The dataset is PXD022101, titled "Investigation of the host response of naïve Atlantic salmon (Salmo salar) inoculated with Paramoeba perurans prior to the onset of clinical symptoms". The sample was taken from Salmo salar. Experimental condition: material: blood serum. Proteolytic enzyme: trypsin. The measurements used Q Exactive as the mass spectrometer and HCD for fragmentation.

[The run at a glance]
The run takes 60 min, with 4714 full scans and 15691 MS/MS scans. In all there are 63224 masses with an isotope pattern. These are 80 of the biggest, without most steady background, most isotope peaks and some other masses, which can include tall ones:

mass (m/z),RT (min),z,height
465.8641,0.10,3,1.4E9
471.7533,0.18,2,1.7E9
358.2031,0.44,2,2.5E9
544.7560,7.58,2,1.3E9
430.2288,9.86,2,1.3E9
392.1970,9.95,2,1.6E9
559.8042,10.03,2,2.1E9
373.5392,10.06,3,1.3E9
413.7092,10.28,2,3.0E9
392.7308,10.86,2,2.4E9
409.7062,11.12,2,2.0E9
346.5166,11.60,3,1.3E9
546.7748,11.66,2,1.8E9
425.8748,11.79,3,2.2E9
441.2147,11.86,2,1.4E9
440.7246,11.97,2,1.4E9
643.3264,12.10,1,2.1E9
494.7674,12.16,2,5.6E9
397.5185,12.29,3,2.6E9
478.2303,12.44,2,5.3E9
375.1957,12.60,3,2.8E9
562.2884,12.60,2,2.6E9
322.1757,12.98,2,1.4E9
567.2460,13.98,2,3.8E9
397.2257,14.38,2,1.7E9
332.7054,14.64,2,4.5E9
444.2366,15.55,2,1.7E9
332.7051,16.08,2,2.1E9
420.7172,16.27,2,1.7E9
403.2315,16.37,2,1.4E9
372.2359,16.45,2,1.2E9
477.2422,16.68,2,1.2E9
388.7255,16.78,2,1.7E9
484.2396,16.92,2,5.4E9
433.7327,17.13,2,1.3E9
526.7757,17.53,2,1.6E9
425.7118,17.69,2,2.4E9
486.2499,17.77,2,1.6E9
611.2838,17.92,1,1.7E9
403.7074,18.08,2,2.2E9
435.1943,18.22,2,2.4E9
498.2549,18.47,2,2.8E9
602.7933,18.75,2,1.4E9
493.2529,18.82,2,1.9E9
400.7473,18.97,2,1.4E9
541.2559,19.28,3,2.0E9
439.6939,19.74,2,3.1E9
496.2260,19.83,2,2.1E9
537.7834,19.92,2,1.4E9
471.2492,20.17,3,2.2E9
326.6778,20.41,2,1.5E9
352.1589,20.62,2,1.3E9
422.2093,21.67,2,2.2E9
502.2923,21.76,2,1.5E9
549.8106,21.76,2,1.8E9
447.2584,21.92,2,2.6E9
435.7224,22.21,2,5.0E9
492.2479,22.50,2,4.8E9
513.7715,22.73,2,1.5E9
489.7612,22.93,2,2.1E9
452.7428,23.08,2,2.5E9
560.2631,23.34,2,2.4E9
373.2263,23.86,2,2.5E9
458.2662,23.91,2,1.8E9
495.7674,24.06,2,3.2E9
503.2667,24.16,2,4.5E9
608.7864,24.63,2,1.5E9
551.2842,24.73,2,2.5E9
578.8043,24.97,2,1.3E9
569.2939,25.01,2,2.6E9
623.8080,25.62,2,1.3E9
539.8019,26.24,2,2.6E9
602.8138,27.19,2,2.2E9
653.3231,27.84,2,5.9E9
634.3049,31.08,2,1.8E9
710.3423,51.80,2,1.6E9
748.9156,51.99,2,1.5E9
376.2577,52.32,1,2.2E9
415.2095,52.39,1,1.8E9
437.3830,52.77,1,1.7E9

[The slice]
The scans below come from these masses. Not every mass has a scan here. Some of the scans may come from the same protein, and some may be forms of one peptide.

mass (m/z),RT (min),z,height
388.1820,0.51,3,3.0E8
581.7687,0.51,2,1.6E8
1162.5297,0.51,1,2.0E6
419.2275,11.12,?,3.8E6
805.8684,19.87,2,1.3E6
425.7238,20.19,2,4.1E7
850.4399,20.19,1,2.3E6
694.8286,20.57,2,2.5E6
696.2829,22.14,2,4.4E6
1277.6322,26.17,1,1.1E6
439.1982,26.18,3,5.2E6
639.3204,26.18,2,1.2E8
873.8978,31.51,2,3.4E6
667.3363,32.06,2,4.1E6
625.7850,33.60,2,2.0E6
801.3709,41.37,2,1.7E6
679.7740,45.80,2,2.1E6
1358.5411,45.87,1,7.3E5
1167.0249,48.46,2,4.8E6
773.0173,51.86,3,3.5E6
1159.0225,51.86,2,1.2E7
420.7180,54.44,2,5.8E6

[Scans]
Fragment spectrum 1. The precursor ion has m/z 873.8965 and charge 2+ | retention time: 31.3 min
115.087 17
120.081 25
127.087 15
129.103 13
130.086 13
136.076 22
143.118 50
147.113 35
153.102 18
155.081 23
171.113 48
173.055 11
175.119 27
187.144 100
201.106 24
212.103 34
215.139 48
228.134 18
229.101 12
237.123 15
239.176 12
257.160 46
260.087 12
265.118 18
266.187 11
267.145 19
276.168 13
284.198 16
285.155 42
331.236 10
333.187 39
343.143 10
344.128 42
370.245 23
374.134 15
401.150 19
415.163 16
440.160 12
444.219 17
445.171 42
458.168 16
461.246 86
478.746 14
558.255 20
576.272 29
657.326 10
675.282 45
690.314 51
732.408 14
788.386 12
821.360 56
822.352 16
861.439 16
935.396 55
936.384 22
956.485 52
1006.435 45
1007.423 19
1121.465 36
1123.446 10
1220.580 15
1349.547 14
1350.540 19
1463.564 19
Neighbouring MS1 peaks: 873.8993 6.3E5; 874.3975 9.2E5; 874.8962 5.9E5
Matched peaks: y1 175.12, y2 276.17, y3 333.19, y4 461.25, y5 576.27, y6 690.31, y7 821.36, y8 935.40, y9 1006.44, y10 1121.47, y12 1349.55, y12^2 675.28, b2 171.11, b3 284.20, y4-NH3 444.22, y5-H2O 558.26, b2-H2O 153.10, b3-H2O 266.19, a2 143.12, internal GGP 212.10, internal IGG 228.13, internal GGPM 343.14, internal PMD 344.13, internal GPMD 401.15, internal PMDA 415.16, y12 iso1 1350.54
Top hit: GLIGGPMDANMNDQGTR (confidence 0.99)

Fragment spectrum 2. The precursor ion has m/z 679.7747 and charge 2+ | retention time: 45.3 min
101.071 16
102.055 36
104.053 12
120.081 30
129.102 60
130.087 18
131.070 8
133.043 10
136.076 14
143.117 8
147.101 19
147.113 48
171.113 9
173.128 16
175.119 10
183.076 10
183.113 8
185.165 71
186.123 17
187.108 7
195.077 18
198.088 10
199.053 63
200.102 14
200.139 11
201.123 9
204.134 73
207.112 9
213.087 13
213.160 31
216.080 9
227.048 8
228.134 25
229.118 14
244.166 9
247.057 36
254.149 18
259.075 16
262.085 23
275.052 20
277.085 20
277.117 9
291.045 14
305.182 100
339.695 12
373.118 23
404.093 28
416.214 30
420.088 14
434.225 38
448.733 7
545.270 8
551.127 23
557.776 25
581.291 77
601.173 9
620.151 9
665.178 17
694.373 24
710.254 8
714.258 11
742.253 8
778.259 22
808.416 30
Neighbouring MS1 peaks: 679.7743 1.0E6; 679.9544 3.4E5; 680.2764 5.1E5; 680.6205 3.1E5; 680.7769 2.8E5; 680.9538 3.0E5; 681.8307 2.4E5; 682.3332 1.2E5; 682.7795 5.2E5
Matched peaks: y1 147.11, y2 204.13, y3 305.18, y4 434.23, y5 581.29, y6 694.37, y7 808.42, b2 275.05, b3 404.09, b4 551.13, b5 665.18, b6 778.26, y1-H2O 129.10, y1-NH3 130.09, y2-H2O 186.12, y2-NH3 187.11, y4-H2O 416.21, b5-CH4SO 601.17, b6-CH4SO 714.26, a2 247.06, internal NL-CO 200.14, internal NL 228.13, internal EM[Oxidation]-H2O 259.08, internal M[Oxidation]N 262.09, internal EM[Oxidation] 277.09, internal FE 277.12, Imm-E 102.06, Imm-M 104.05, Imm-F 120.08
Top hit: C[Pyro-carbamidomethyl]MEM[Oxidation]NLFETGK (confidence 0.85)

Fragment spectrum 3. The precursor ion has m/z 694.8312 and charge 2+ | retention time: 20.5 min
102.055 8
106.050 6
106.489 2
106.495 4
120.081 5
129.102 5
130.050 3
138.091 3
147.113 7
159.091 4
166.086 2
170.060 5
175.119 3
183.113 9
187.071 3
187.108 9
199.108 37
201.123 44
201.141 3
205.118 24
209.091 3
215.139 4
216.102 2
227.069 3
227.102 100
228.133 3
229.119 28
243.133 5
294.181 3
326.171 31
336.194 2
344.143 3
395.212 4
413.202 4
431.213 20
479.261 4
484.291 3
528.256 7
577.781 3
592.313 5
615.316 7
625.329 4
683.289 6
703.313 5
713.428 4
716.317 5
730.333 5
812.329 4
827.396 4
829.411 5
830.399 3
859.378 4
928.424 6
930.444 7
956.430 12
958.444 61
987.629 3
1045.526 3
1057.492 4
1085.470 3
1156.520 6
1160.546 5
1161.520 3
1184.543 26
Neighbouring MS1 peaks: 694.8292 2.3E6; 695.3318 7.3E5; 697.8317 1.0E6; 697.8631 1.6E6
Matched peaks: y1 106.05, y2 205.12, y4 431.21, y9 1045.53, y10 1160.55, b2 229.12, b3 344.14, b6 716.32, b7 829.41, b8 958.44, b9^2 528.26, b10 1184.54, y2-H2O 187.11, y4-H2O 413.20, a2 201.12, internal EP-CO 199.11, internal EP-H2O 209.09, internal LE-CO 215.14, internal EP 227.10, internal LE 243.13, internal PEV 326.17, Imm-E 102.06
Top hit: VEDTDRLEPEVS (confidence 0.99)

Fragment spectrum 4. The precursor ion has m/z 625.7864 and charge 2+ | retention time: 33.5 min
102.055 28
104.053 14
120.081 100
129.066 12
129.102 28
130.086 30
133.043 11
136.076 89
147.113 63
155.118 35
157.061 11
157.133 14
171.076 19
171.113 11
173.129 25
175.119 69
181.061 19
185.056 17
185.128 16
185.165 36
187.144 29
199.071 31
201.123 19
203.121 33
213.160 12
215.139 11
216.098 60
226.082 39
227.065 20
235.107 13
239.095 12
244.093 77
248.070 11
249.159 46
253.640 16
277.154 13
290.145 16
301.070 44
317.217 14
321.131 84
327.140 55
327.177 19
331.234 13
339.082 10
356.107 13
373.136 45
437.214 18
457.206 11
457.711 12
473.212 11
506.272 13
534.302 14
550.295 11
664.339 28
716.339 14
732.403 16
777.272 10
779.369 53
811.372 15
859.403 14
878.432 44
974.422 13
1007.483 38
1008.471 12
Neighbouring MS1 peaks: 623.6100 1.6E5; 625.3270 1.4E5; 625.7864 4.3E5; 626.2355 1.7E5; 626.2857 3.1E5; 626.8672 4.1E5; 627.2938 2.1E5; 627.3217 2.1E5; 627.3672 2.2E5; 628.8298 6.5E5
Matched peaks: y1 175.12, y2 290.15, y3 437.21, y4 550.30, y5 664.34, y6 779.37, y7 878.43, y8 1007.48, b2 244.09, b3 373.14, b2-H2O 226.08, b2-NH3 227.07, b3-NH3 356.11, a2 216.10, Imm-E 102.06, Imm-F 120.08
Top hit: NEEVDNLFDR (confidence 0.99)

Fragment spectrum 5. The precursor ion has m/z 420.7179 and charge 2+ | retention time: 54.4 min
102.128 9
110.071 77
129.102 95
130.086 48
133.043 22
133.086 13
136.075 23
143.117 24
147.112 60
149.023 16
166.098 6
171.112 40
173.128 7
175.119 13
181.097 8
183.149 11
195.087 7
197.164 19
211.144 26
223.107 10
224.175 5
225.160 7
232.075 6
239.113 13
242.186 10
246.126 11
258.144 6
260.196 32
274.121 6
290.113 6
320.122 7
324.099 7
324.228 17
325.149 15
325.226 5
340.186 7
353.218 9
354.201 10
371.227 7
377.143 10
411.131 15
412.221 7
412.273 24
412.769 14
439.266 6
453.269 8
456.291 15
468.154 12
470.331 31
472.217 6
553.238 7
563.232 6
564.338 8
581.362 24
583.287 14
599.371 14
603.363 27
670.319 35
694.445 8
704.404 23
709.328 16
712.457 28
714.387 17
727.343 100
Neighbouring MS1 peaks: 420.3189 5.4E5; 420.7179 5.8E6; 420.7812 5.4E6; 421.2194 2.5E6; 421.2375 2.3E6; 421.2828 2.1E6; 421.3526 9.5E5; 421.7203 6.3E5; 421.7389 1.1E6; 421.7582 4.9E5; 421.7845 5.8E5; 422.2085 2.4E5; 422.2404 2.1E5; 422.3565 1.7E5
Matched peaks: y1 147.11, y2 260.20, y4 583.29, y5 670.32, y6 727.34, b2 171.11, b3 258.14, y1-H2O 129.10, y1-NH3 130.09, y6-H2O 709.33, b5-H2O 563.23, a2 143.12, internal SYC[Carbamidomethyl] 411.13, internal GSYC[Carbamidomethyl] 468.15, Imm-C(cam) 133.04, Imm-Y 136.08
Top hit: LGSYC[Carbamidomethyl]IK (confidence 0.98)
Apparently also in the isolation window: KLEPLIK, 2+, precursor 420.78. Ions: b2 242.19, b3 371.23, y4 470.33, b5 581.36, y5 599.37, b6 694.45, y6 712.46

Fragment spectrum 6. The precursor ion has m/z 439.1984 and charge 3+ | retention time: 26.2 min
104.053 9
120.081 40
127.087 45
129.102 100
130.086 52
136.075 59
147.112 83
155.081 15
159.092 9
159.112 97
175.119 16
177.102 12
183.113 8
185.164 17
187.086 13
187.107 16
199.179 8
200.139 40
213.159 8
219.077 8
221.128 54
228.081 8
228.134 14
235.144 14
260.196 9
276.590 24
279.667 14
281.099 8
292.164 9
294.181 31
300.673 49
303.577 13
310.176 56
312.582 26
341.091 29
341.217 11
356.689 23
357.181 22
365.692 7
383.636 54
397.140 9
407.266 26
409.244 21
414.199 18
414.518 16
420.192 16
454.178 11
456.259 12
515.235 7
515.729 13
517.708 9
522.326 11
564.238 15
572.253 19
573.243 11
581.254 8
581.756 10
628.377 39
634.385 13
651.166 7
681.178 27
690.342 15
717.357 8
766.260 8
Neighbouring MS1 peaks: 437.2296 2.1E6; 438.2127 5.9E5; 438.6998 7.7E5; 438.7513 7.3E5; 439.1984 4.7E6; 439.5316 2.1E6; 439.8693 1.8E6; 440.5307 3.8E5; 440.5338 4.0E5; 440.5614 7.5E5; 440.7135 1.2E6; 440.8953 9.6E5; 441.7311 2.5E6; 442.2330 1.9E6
Matched peaks: y1 147.11, y2 310.18, y3 409.24, y4 522.33, y10^2 581.25, y11^3 420.19, b2 155.08, b7 681.18, y1-H2O 129.10, y1-NH3 130.09, y2-H2O 292.16, y9-H2O^2 515.24, y9-NH3^2 515.73, y10-H2O^2 572.25, a2 127.09, Imm-Y 136.08, y10^2 iso1 581.76
Top hit: GPNSDDGILVYK + a calcium ion in place of two protons (+37.947 Da) (site open) (confidence 0.90)

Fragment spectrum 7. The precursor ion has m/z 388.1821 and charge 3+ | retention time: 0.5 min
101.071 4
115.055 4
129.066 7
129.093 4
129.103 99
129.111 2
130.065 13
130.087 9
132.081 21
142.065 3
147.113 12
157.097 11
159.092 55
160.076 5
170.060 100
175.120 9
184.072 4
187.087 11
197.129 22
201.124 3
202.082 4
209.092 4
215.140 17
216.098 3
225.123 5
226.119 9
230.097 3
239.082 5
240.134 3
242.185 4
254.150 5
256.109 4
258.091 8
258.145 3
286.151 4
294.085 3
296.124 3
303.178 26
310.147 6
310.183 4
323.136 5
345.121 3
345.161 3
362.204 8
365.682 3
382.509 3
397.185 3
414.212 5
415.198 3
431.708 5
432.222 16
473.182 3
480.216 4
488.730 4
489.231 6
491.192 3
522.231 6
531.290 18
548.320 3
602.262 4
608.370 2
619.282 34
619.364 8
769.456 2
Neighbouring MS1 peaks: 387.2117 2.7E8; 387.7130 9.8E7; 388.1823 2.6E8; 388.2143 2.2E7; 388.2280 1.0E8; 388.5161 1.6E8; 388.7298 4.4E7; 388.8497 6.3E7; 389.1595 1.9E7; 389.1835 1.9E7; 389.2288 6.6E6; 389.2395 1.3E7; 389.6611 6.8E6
Matched peaks: y1 147.11, y3 362.20, y4 522.23, y5 619.28, y5^2 310.15, y7^2 431.71, y8^2 488.73, y1-H2O 129.10, y1-NH3 130.09, y2-NH3 258.15, y5-NH3 602.26, y6-NH3^2 365.68, y8-NH3^2 480.22, prec-NH3^3 382.51, internal PC[Carbamidomethyl]S 345.12, internal PC[Carbamidomethyl]SQ 473.18, Imm-Q 101.07, Imm-W 159.09
Top hit: WNDKPC[Carbamidomethyl]SQK (confidence 0.99)

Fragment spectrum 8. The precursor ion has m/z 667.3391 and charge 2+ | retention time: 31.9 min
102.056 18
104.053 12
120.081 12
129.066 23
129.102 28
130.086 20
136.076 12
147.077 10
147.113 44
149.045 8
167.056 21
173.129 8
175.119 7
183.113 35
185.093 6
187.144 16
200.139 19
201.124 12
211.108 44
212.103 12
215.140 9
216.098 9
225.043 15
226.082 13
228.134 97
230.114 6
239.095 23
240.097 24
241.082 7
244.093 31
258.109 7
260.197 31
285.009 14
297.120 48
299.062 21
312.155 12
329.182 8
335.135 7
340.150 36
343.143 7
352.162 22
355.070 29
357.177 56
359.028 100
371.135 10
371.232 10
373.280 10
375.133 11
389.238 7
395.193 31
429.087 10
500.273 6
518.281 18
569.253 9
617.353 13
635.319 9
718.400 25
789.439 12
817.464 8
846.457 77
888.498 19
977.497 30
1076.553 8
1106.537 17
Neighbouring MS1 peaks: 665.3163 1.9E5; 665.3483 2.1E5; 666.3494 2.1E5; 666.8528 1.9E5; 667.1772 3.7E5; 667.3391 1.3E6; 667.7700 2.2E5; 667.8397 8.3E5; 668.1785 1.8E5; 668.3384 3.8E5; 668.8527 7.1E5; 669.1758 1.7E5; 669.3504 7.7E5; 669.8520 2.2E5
Matched peaks: y1 147.11, y2 260.20, y3 389.24, y4 518.28, y5 617.35, y6 718.40, y7 789.44, y8 846.46, y9 977.50, y10 1106.54, b2 228.13, b3 357.18, y1-H2O 129.10, y1-NH3 130.09, y3-H2O 371.23, y4-H2O 500.27, b2-NH3 211.11, b3-NH3 340.15, a2 200.14, a3 329.18, internal GA 129.07, internal TV-CO 173.13, internal TV-H2O 183.11, internal TV 201.12, internal GAT-H2O 212.10, internal NE-CO 216.10, internal NE-H2O 226.08, internal GAT 230.11, internal NE 244.09, internal NEM 375.13, Imm-E 102.06, Imm-M 104.05
Top hit: LNEMGATVEELK (confidence 0.99)

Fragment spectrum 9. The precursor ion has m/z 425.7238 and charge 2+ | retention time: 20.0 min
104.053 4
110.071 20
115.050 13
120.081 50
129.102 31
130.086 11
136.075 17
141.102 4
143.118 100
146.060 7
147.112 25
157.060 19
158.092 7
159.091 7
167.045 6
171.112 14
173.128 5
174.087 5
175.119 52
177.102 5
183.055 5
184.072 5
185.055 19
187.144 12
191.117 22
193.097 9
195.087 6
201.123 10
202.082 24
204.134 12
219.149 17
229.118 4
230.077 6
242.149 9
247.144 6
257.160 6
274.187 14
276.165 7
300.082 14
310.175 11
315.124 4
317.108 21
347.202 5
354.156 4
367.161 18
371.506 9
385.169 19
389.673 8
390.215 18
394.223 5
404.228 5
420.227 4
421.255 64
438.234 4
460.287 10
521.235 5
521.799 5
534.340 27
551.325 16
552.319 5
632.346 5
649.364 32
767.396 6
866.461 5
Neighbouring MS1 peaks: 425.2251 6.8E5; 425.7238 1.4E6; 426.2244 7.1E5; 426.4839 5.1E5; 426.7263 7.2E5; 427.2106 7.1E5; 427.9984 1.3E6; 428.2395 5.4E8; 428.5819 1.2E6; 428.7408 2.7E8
Matched peaks: y1 175.12, y2 274.19, y3 421.26, y4 534.34, y5 649.36, b2 202.08, b3 317.11, y1-NH3 158.09, y2-NH3 257.16, y3-NH3 404.23, y5-NH3 632.35, b2-H2O 184.07, b2-NH3 185.06, b3-NH3 300.08, a2 174.09, Imm-F 120.08
Top hit: SNDIFVR (confidence 0.99)

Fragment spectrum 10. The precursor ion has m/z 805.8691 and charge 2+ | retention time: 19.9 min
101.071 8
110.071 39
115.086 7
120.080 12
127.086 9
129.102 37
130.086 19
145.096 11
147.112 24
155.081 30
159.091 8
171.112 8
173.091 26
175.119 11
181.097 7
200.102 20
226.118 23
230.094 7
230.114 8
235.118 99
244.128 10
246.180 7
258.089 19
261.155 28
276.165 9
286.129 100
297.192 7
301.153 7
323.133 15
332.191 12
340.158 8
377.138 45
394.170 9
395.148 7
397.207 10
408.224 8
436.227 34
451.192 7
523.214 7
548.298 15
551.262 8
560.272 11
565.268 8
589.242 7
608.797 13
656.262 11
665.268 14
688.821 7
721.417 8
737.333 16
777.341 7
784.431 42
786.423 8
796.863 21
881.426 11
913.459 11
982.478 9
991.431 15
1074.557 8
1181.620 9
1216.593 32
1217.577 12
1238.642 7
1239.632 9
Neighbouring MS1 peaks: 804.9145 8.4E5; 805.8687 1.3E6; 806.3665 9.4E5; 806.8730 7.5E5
Matched peaks: y1 147.11, y2 246.18, y5 548.30, y8 881.43, y9 982.48, y10^2 560.27, y11 1216.59, y11^2 608.80, y12^2 688.82, y13^2 737.33, b2 235.12, b3 395.15, b10^2 589.24, y1-H2O 129.10, y1-NH3 130.09, y10-H2O^2 551.26, b3-H2O 377.14, b9-H2O^2 523.21, prec-H2O^2 796.86, Imm-H 110.07, Imm-F 120.08
Top hit: HPC[Carbamidomethyl]PHTFADNSTVK (confidence 0.99)

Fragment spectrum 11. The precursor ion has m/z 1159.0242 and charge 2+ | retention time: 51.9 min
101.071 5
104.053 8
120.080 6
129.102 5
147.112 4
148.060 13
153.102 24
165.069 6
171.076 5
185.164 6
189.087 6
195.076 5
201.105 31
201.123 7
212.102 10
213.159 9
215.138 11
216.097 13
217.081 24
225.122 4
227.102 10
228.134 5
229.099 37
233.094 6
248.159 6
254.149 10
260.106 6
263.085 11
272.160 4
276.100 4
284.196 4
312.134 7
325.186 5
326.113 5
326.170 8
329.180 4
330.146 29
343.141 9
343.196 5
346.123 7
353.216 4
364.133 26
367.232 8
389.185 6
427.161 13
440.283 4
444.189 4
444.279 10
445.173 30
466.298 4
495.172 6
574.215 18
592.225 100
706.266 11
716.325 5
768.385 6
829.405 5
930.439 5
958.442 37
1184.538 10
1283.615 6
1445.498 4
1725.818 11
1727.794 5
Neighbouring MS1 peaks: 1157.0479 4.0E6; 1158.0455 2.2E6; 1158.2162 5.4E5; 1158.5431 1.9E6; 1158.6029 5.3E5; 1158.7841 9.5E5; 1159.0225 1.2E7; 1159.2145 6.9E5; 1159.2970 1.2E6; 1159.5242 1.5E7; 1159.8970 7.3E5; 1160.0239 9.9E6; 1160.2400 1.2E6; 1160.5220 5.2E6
Relative to scan 3, the neutral mass is about 928.39 Da heavier. Recurring here: that scan's b6, b7, b8 and b10.
Matched peaks: y1 148.06, y2 263.09, y3 364.13, y4 495.17, y5 592.23, y6 706.27, b6 716.33, b7 829.41, b8 958.44, b10 1184.54, b11 1283.62, b15 1725.82, y3-H2O 346.12, y5-H2O 574.22, a2 201.12, internal PMT-H2O 312.13, internal LNP 325.19, internal PEV 326.17, internal SQL 329.18, internal PMT 330.15, internal NPM 343.14, internal NPMT 444.19, internal PMTD 445.17, Imm-Q 101.07, Imm-M 104.05
Top hit: VEDTDRLEPEVSQLNPMTDE (confidence 0.99)

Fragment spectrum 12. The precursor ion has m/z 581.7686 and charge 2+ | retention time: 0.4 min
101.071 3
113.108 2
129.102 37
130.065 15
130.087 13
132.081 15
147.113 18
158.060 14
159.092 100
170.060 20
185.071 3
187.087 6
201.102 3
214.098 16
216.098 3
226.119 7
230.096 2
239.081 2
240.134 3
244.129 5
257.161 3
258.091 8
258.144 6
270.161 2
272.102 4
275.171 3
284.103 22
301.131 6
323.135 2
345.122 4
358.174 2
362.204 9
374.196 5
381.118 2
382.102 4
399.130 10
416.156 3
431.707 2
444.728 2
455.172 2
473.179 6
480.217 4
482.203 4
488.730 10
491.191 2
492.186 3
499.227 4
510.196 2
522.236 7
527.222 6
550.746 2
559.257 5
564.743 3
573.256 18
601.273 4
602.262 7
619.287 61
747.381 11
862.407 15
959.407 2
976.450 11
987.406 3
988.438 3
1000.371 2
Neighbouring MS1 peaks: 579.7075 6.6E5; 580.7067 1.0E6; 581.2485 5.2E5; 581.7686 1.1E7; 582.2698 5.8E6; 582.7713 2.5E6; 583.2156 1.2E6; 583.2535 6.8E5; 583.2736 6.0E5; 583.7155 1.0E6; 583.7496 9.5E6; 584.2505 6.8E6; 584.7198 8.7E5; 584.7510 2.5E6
The same neutral mass as scan 7, at another charge and at about the same time. Shared peaks include scan 7's y1, y3, y4, y5, y7^2 and y8^2.
Matched peaks: y1 147.11, y2 275.17, y3 362.20, y4 522.24, y5 619.29, y6 747.38, y6^2 374.20, y7 862.41, y7^2 431.71, y8 976.45, y8^2 488.73, b2 301.13, b3 416.16, y1-H2O 129.10, y1-NH3 130.09, y2-H2O 257.16, y2-NH3 258.14, y5-H2O 601.27, y5-NH3 602.26, y8-NH3^2 480.22, b2-NH3 284.10, b3-NH3 399.13, b4-NH3 527.22, prec-NH3^2 573.26, internal SQ 216.10, internal PC[Carbamidomethyl]-CO 230.10, internal DK 244.13, internal PC[Carbamidomethyl] 258.09, internal PC[Carbamidomethyl]S 345.12, internal NDK 358.17, internal PC[Carbamidomethyl]SQ 473.18, Imm-Q 101.07, Imm-W 159.09
Top hit: WNDKPC[Carbamidomethyl]SQK (confidence 0.99)

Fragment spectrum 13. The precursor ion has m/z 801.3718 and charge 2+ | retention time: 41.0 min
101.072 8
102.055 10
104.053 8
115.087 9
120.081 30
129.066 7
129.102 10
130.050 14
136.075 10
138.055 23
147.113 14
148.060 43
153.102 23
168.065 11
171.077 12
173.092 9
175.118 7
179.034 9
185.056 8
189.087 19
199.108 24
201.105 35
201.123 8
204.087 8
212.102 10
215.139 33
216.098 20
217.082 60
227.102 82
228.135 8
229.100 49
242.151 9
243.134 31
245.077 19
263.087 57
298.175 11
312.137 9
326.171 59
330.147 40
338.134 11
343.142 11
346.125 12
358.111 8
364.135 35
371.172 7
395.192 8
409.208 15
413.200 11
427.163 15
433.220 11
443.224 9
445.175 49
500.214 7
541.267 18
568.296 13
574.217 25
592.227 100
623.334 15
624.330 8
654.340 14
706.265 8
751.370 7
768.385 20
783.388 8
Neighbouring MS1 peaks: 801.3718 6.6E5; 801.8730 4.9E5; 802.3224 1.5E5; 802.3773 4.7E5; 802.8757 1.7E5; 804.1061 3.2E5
Relative to scan 11, this peptide measures about 715.30 Da lighter. Shared peaks include scan 11's y1, y2, y3, y5 and y6. Moved by the same mass: that scan's b8 to 243.13 (b2 here), b11 to 568.30 (b5 here).
Matched peaks: y1 148.06, y2 263.09, y3 364.14, y5 592.23, y6 706.27, b2 243.13, b5 568.30, b7 783.39, y1-H2O 130.05, y2-H2O 245.08, y3-H2O 346.13, y5-H2O 574.22, a2 215.14, internal PMT-H2O 312.14, internal PEV 326.17, internal PMT 330.15, internal NPM 343.14, internal PEVS 413.20, internal SQLN 443.22, internal PMTD 445.18, internal PEVSQL 654.34, Imm-Q 101.07, Imm-E 102.06, Imm-M 104.05
Top hit: LEPEVSQLNPMTDE (confidence 0.99)

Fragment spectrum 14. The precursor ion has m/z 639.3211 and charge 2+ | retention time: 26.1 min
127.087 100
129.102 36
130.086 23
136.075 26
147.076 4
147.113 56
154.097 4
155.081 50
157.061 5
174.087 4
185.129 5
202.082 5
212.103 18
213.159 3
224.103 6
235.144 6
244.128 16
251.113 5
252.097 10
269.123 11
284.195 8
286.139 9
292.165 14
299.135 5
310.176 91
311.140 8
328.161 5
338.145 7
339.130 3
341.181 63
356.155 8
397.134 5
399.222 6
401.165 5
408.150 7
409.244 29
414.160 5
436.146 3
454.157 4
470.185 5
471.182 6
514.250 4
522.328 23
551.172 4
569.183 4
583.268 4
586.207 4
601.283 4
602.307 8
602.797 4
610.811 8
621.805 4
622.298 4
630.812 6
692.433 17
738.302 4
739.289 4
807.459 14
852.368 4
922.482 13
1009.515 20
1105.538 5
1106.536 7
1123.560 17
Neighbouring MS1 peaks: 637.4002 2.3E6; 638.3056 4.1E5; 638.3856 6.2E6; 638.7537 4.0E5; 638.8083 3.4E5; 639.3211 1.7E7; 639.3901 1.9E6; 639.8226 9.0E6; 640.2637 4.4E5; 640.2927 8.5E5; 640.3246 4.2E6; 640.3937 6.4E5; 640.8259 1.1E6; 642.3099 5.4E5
Relative to scan 6, the neutral mass is about 37.95 Da lighter. Shared peaks include that scan's b2, y1, y2, y3 and y4.
Matched peaks: y1 147.11, y2 310.18, y3 409.24, y4 522.33, y6 692.43, y7 807.46, y8 922.48, y9 1009.52, y10 1123.56, y11^2 610.81, b2 155.08, b3 269.12, b4 356.16, b5 471.18, b6 586.21, y1-H2O 129.10, y1-NH3 130.09, y2-H2O 292.17, y10-NH3 1106.54, b3-H2O 251.11, b3-NH3 252.10, b4-H2O 338.15, b4-NH3 339.13, b5-NH3 454.16, b6-NH3 569.18, b8-H2O 738.30, b8-NH3 739.29, b9-NH3 852.37, a2 127.09, a4 328.16, prec-NH3^2 630.81, internal NS-CO 174.09, internal NS 202.08, internal PN 212.10, internal LV 213.16, internal GIL 284.20, internal DGI 286.14, internal PNS 299.14, internal DGIL 399.22, internal DDGI 401.17, internal PNSD 414.16, Imm-Y 136.08
Top hit: GPNSDDGILVYK (confidence 0.99)

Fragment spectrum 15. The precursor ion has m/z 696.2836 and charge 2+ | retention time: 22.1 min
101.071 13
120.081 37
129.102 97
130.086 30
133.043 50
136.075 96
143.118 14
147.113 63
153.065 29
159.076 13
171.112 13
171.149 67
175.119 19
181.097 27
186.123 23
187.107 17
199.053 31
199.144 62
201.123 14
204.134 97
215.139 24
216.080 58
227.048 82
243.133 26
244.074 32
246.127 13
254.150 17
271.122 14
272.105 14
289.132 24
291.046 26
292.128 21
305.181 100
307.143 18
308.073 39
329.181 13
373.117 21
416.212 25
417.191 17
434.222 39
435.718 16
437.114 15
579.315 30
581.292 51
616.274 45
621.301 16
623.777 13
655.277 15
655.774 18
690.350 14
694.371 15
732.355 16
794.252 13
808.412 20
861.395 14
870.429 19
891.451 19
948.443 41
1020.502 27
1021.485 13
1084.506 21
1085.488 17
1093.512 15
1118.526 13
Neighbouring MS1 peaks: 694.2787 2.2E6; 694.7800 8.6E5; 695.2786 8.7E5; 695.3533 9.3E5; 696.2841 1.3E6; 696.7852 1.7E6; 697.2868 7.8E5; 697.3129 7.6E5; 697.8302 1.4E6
Relative to scan 2, the neutral mass is about 33.02 Da heavier. The peaks in common include scan 2's y1, y2, y3, y4, y5, y6 and y7. Moved by the same mass: that scan's b2 to 308.07, b3 to 437.11.
Matched peaks: y1 147.11, y2 204.13, y3 305.18, y4 434.22, y5 581.29, y6 694.37, y7 808.41, y9 1084.51, y10^2 616.27, b2 308.07, b3 437.11, y1-H2O 129.10, y1-NH3 130.09, y2-H2O 186.12, y2-NH3 187.11, y4-H2O 416.21, y4-NH3 417.19, y8-CH4SO 891.45, y9-CH4SO 1020.50, b2-CH4SO 244.07, b3-CH4SO 373.12, b6-NH3 794.25, a1 133.04, Imm-F 120.08
Top hit: C[Carbamidomethyl]M[Oxidation]EM[Oxidation]NLFETGK (confidence 0.99)

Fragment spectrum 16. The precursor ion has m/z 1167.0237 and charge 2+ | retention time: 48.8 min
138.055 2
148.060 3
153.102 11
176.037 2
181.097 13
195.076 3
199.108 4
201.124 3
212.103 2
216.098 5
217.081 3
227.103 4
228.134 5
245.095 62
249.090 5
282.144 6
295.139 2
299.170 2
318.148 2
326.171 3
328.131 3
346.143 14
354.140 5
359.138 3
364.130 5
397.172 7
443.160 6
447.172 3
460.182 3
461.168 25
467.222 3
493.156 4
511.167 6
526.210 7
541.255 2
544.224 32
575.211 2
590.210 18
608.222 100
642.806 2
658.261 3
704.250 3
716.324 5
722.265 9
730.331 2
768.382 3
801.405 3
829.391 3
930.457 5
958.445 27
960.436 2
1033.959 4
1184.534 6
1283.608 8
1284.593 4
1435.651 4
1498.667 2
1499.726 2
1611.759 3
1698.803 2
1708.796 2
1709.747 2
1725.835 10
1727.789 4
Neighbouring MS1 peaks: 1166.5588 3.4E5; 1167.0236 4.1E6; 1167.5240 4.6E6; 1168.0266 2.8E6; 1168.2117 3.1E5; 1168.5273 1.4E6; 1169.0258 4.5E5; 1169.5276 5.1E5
Relative to scan 11, the neutral mass is about 16.00 Da heavier. The peaks in common include that scan's b6, b7, b8, b10, b11, b15, y1 and y3. Moved by the same mass: that scan's y4 to 511.17, y5 to 608.22, y6 to 722.27.
Matched peaks: y1 148.06, y3 364.13, y4 511.17, y5 608.22, y6 722.27, b6 716.32, b7 829.39, b8 958.45, b10 1184.53, b11 1283.61, b14 1611.76, b15 1725.84, y4-CH4SO 447.17, y4-H2O 493.16, y5-CH4SO 544.22, y5-H2O 590.21, y6-CH4SO 658.26, y6-H2O 704.25, b15-NH3 1708.80, a2 201.12, a7 801.41, internal EP-CO 199.11, internal NP 212.10, internal SQ 216.10, internal DT 217.08, internal EP 227.10, internal LN 228.13, internal PM[Oxidation] 245.10, internal M[Oxidation]T 249.09, internal PEV 326.17, internal PM[Oxidation]T-H2O 328.13, internal PM[Oxidation]T 346.14, internal NPM[Oxidation] 359.14, internal NPM[Oxidation]T 460.18, internal PM[Oxidation]TD 461.17
Top hit: VEDTDRLEPEVSQLNPM[Oxidation]TDE (confidence 0.99)

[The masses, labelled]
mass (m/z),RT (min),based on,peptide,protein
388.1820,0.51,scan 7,WNDKPC[Carbamidomethyl]SQK,Lectin (A0A1S3QVR5)
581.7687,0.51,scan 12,WNDKPC[Carbamidomethyl]SQK,Lectin (A0A1S3QVR5)
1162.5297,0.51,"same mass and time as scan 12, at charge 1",WNDKPC[Carbamidomethyl]SQK,Lectin (A0A1S3QVR5)
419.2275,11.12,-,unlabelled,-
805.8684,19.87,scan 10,HPC[Carbamidomethyl]PHTFADNSTVK,Lectin (A0A1S3QVR5)
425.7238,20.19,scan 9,SNDIFVR,CYT
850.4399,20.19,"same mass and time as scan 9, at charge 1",SNDIFVR,CYT
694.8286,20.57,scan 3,VEDTDRLEPEVS,Lectin (A0A1S3QVR5)
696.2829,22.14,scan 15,C[Carbamidomethyl]M[Oxidation]EM[Oxidation]NLFETGK,Lectin (A0A1S3QVR5)
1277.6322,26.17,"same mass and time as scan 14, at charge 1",GPNSDDGILVYK,Heavy metal-binding protein HIP isoform X1 (A0ABM3F4X4)
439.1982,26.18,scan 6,"GPNSDDGILVYK plus a calcium ion in place of two protons (+37.947 Da), site not determined",Heavy metal-binding protein HIP isoform X1 (A0ABM3F4X4)
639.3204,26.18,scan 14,GPNSDDGILVYK,Heavy metal-binding protein HIP isoform X1 (A0ABM3F4X4)
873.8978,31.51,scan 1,GLIGGPMDANMNDQGTR,CYT
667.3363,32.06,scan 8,LNEMGATVEELK,Heavy metal-binding protein HIP isoform X1 (A0ABM3F4X4)
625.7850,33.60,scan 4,NEEVDNLFDR,Collagen alpha-1(XXII) chain isoform X1 (A0A1S3M3L4)
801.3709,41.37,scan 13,LEPEVSQLNPMTDE,Lectin (A0A1S3QVR5)
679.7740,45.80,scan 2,C[Pyro-carbamidomethyl]MEM[Oxidation]NLFETGK,Lectin (A0A1S3QVR5)
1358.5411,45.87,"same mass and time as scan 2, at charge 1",C[Pyro-carbamidomethyl]MEM[Oxidation]NLFETGK,Lectin (A0A1S3QVR5)
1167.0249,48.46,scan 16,VEDTDRLEPEVSQLNPM[Oxidation]TDE,Lectin (A0A1S3QVR5)
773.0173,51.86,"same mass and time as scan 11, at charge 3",VEDTDRLEPEVSQLNPMTDE,Lectin (A0A1S3QVR5)
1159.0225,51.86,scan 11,VEDTDRLEPEVSQLNPMTDE,Lectin (A0A1S3QVR5)
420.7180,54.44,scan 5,LGSYC[Carbamidomethyl]IK,Lectin (A0A1S3QVR5)

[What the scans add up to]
- Scans 1 and 9: 2 peptides of Cystatin (CYT, B5XEA7). These scans cover residues 22-38 and 52-58 of its 132 residues.
- Scans 2, 3, 5, 7, 10, 11, 12, 13, 15 and 16: 7 peptides of Lectin (LOC106597314, A0A1S3QVR5). These scans cover residues 17-30, 49-55, 147-166 and 182-201 of its 201 residues.
- Scans 6, 8 and 14: 2 peptides of Heavy metal-binding protein HIP isoform X1 (LOC123743801, A0ABM3F4X4). These scans cover residues 121-132 and 152-163 of its 268 residues.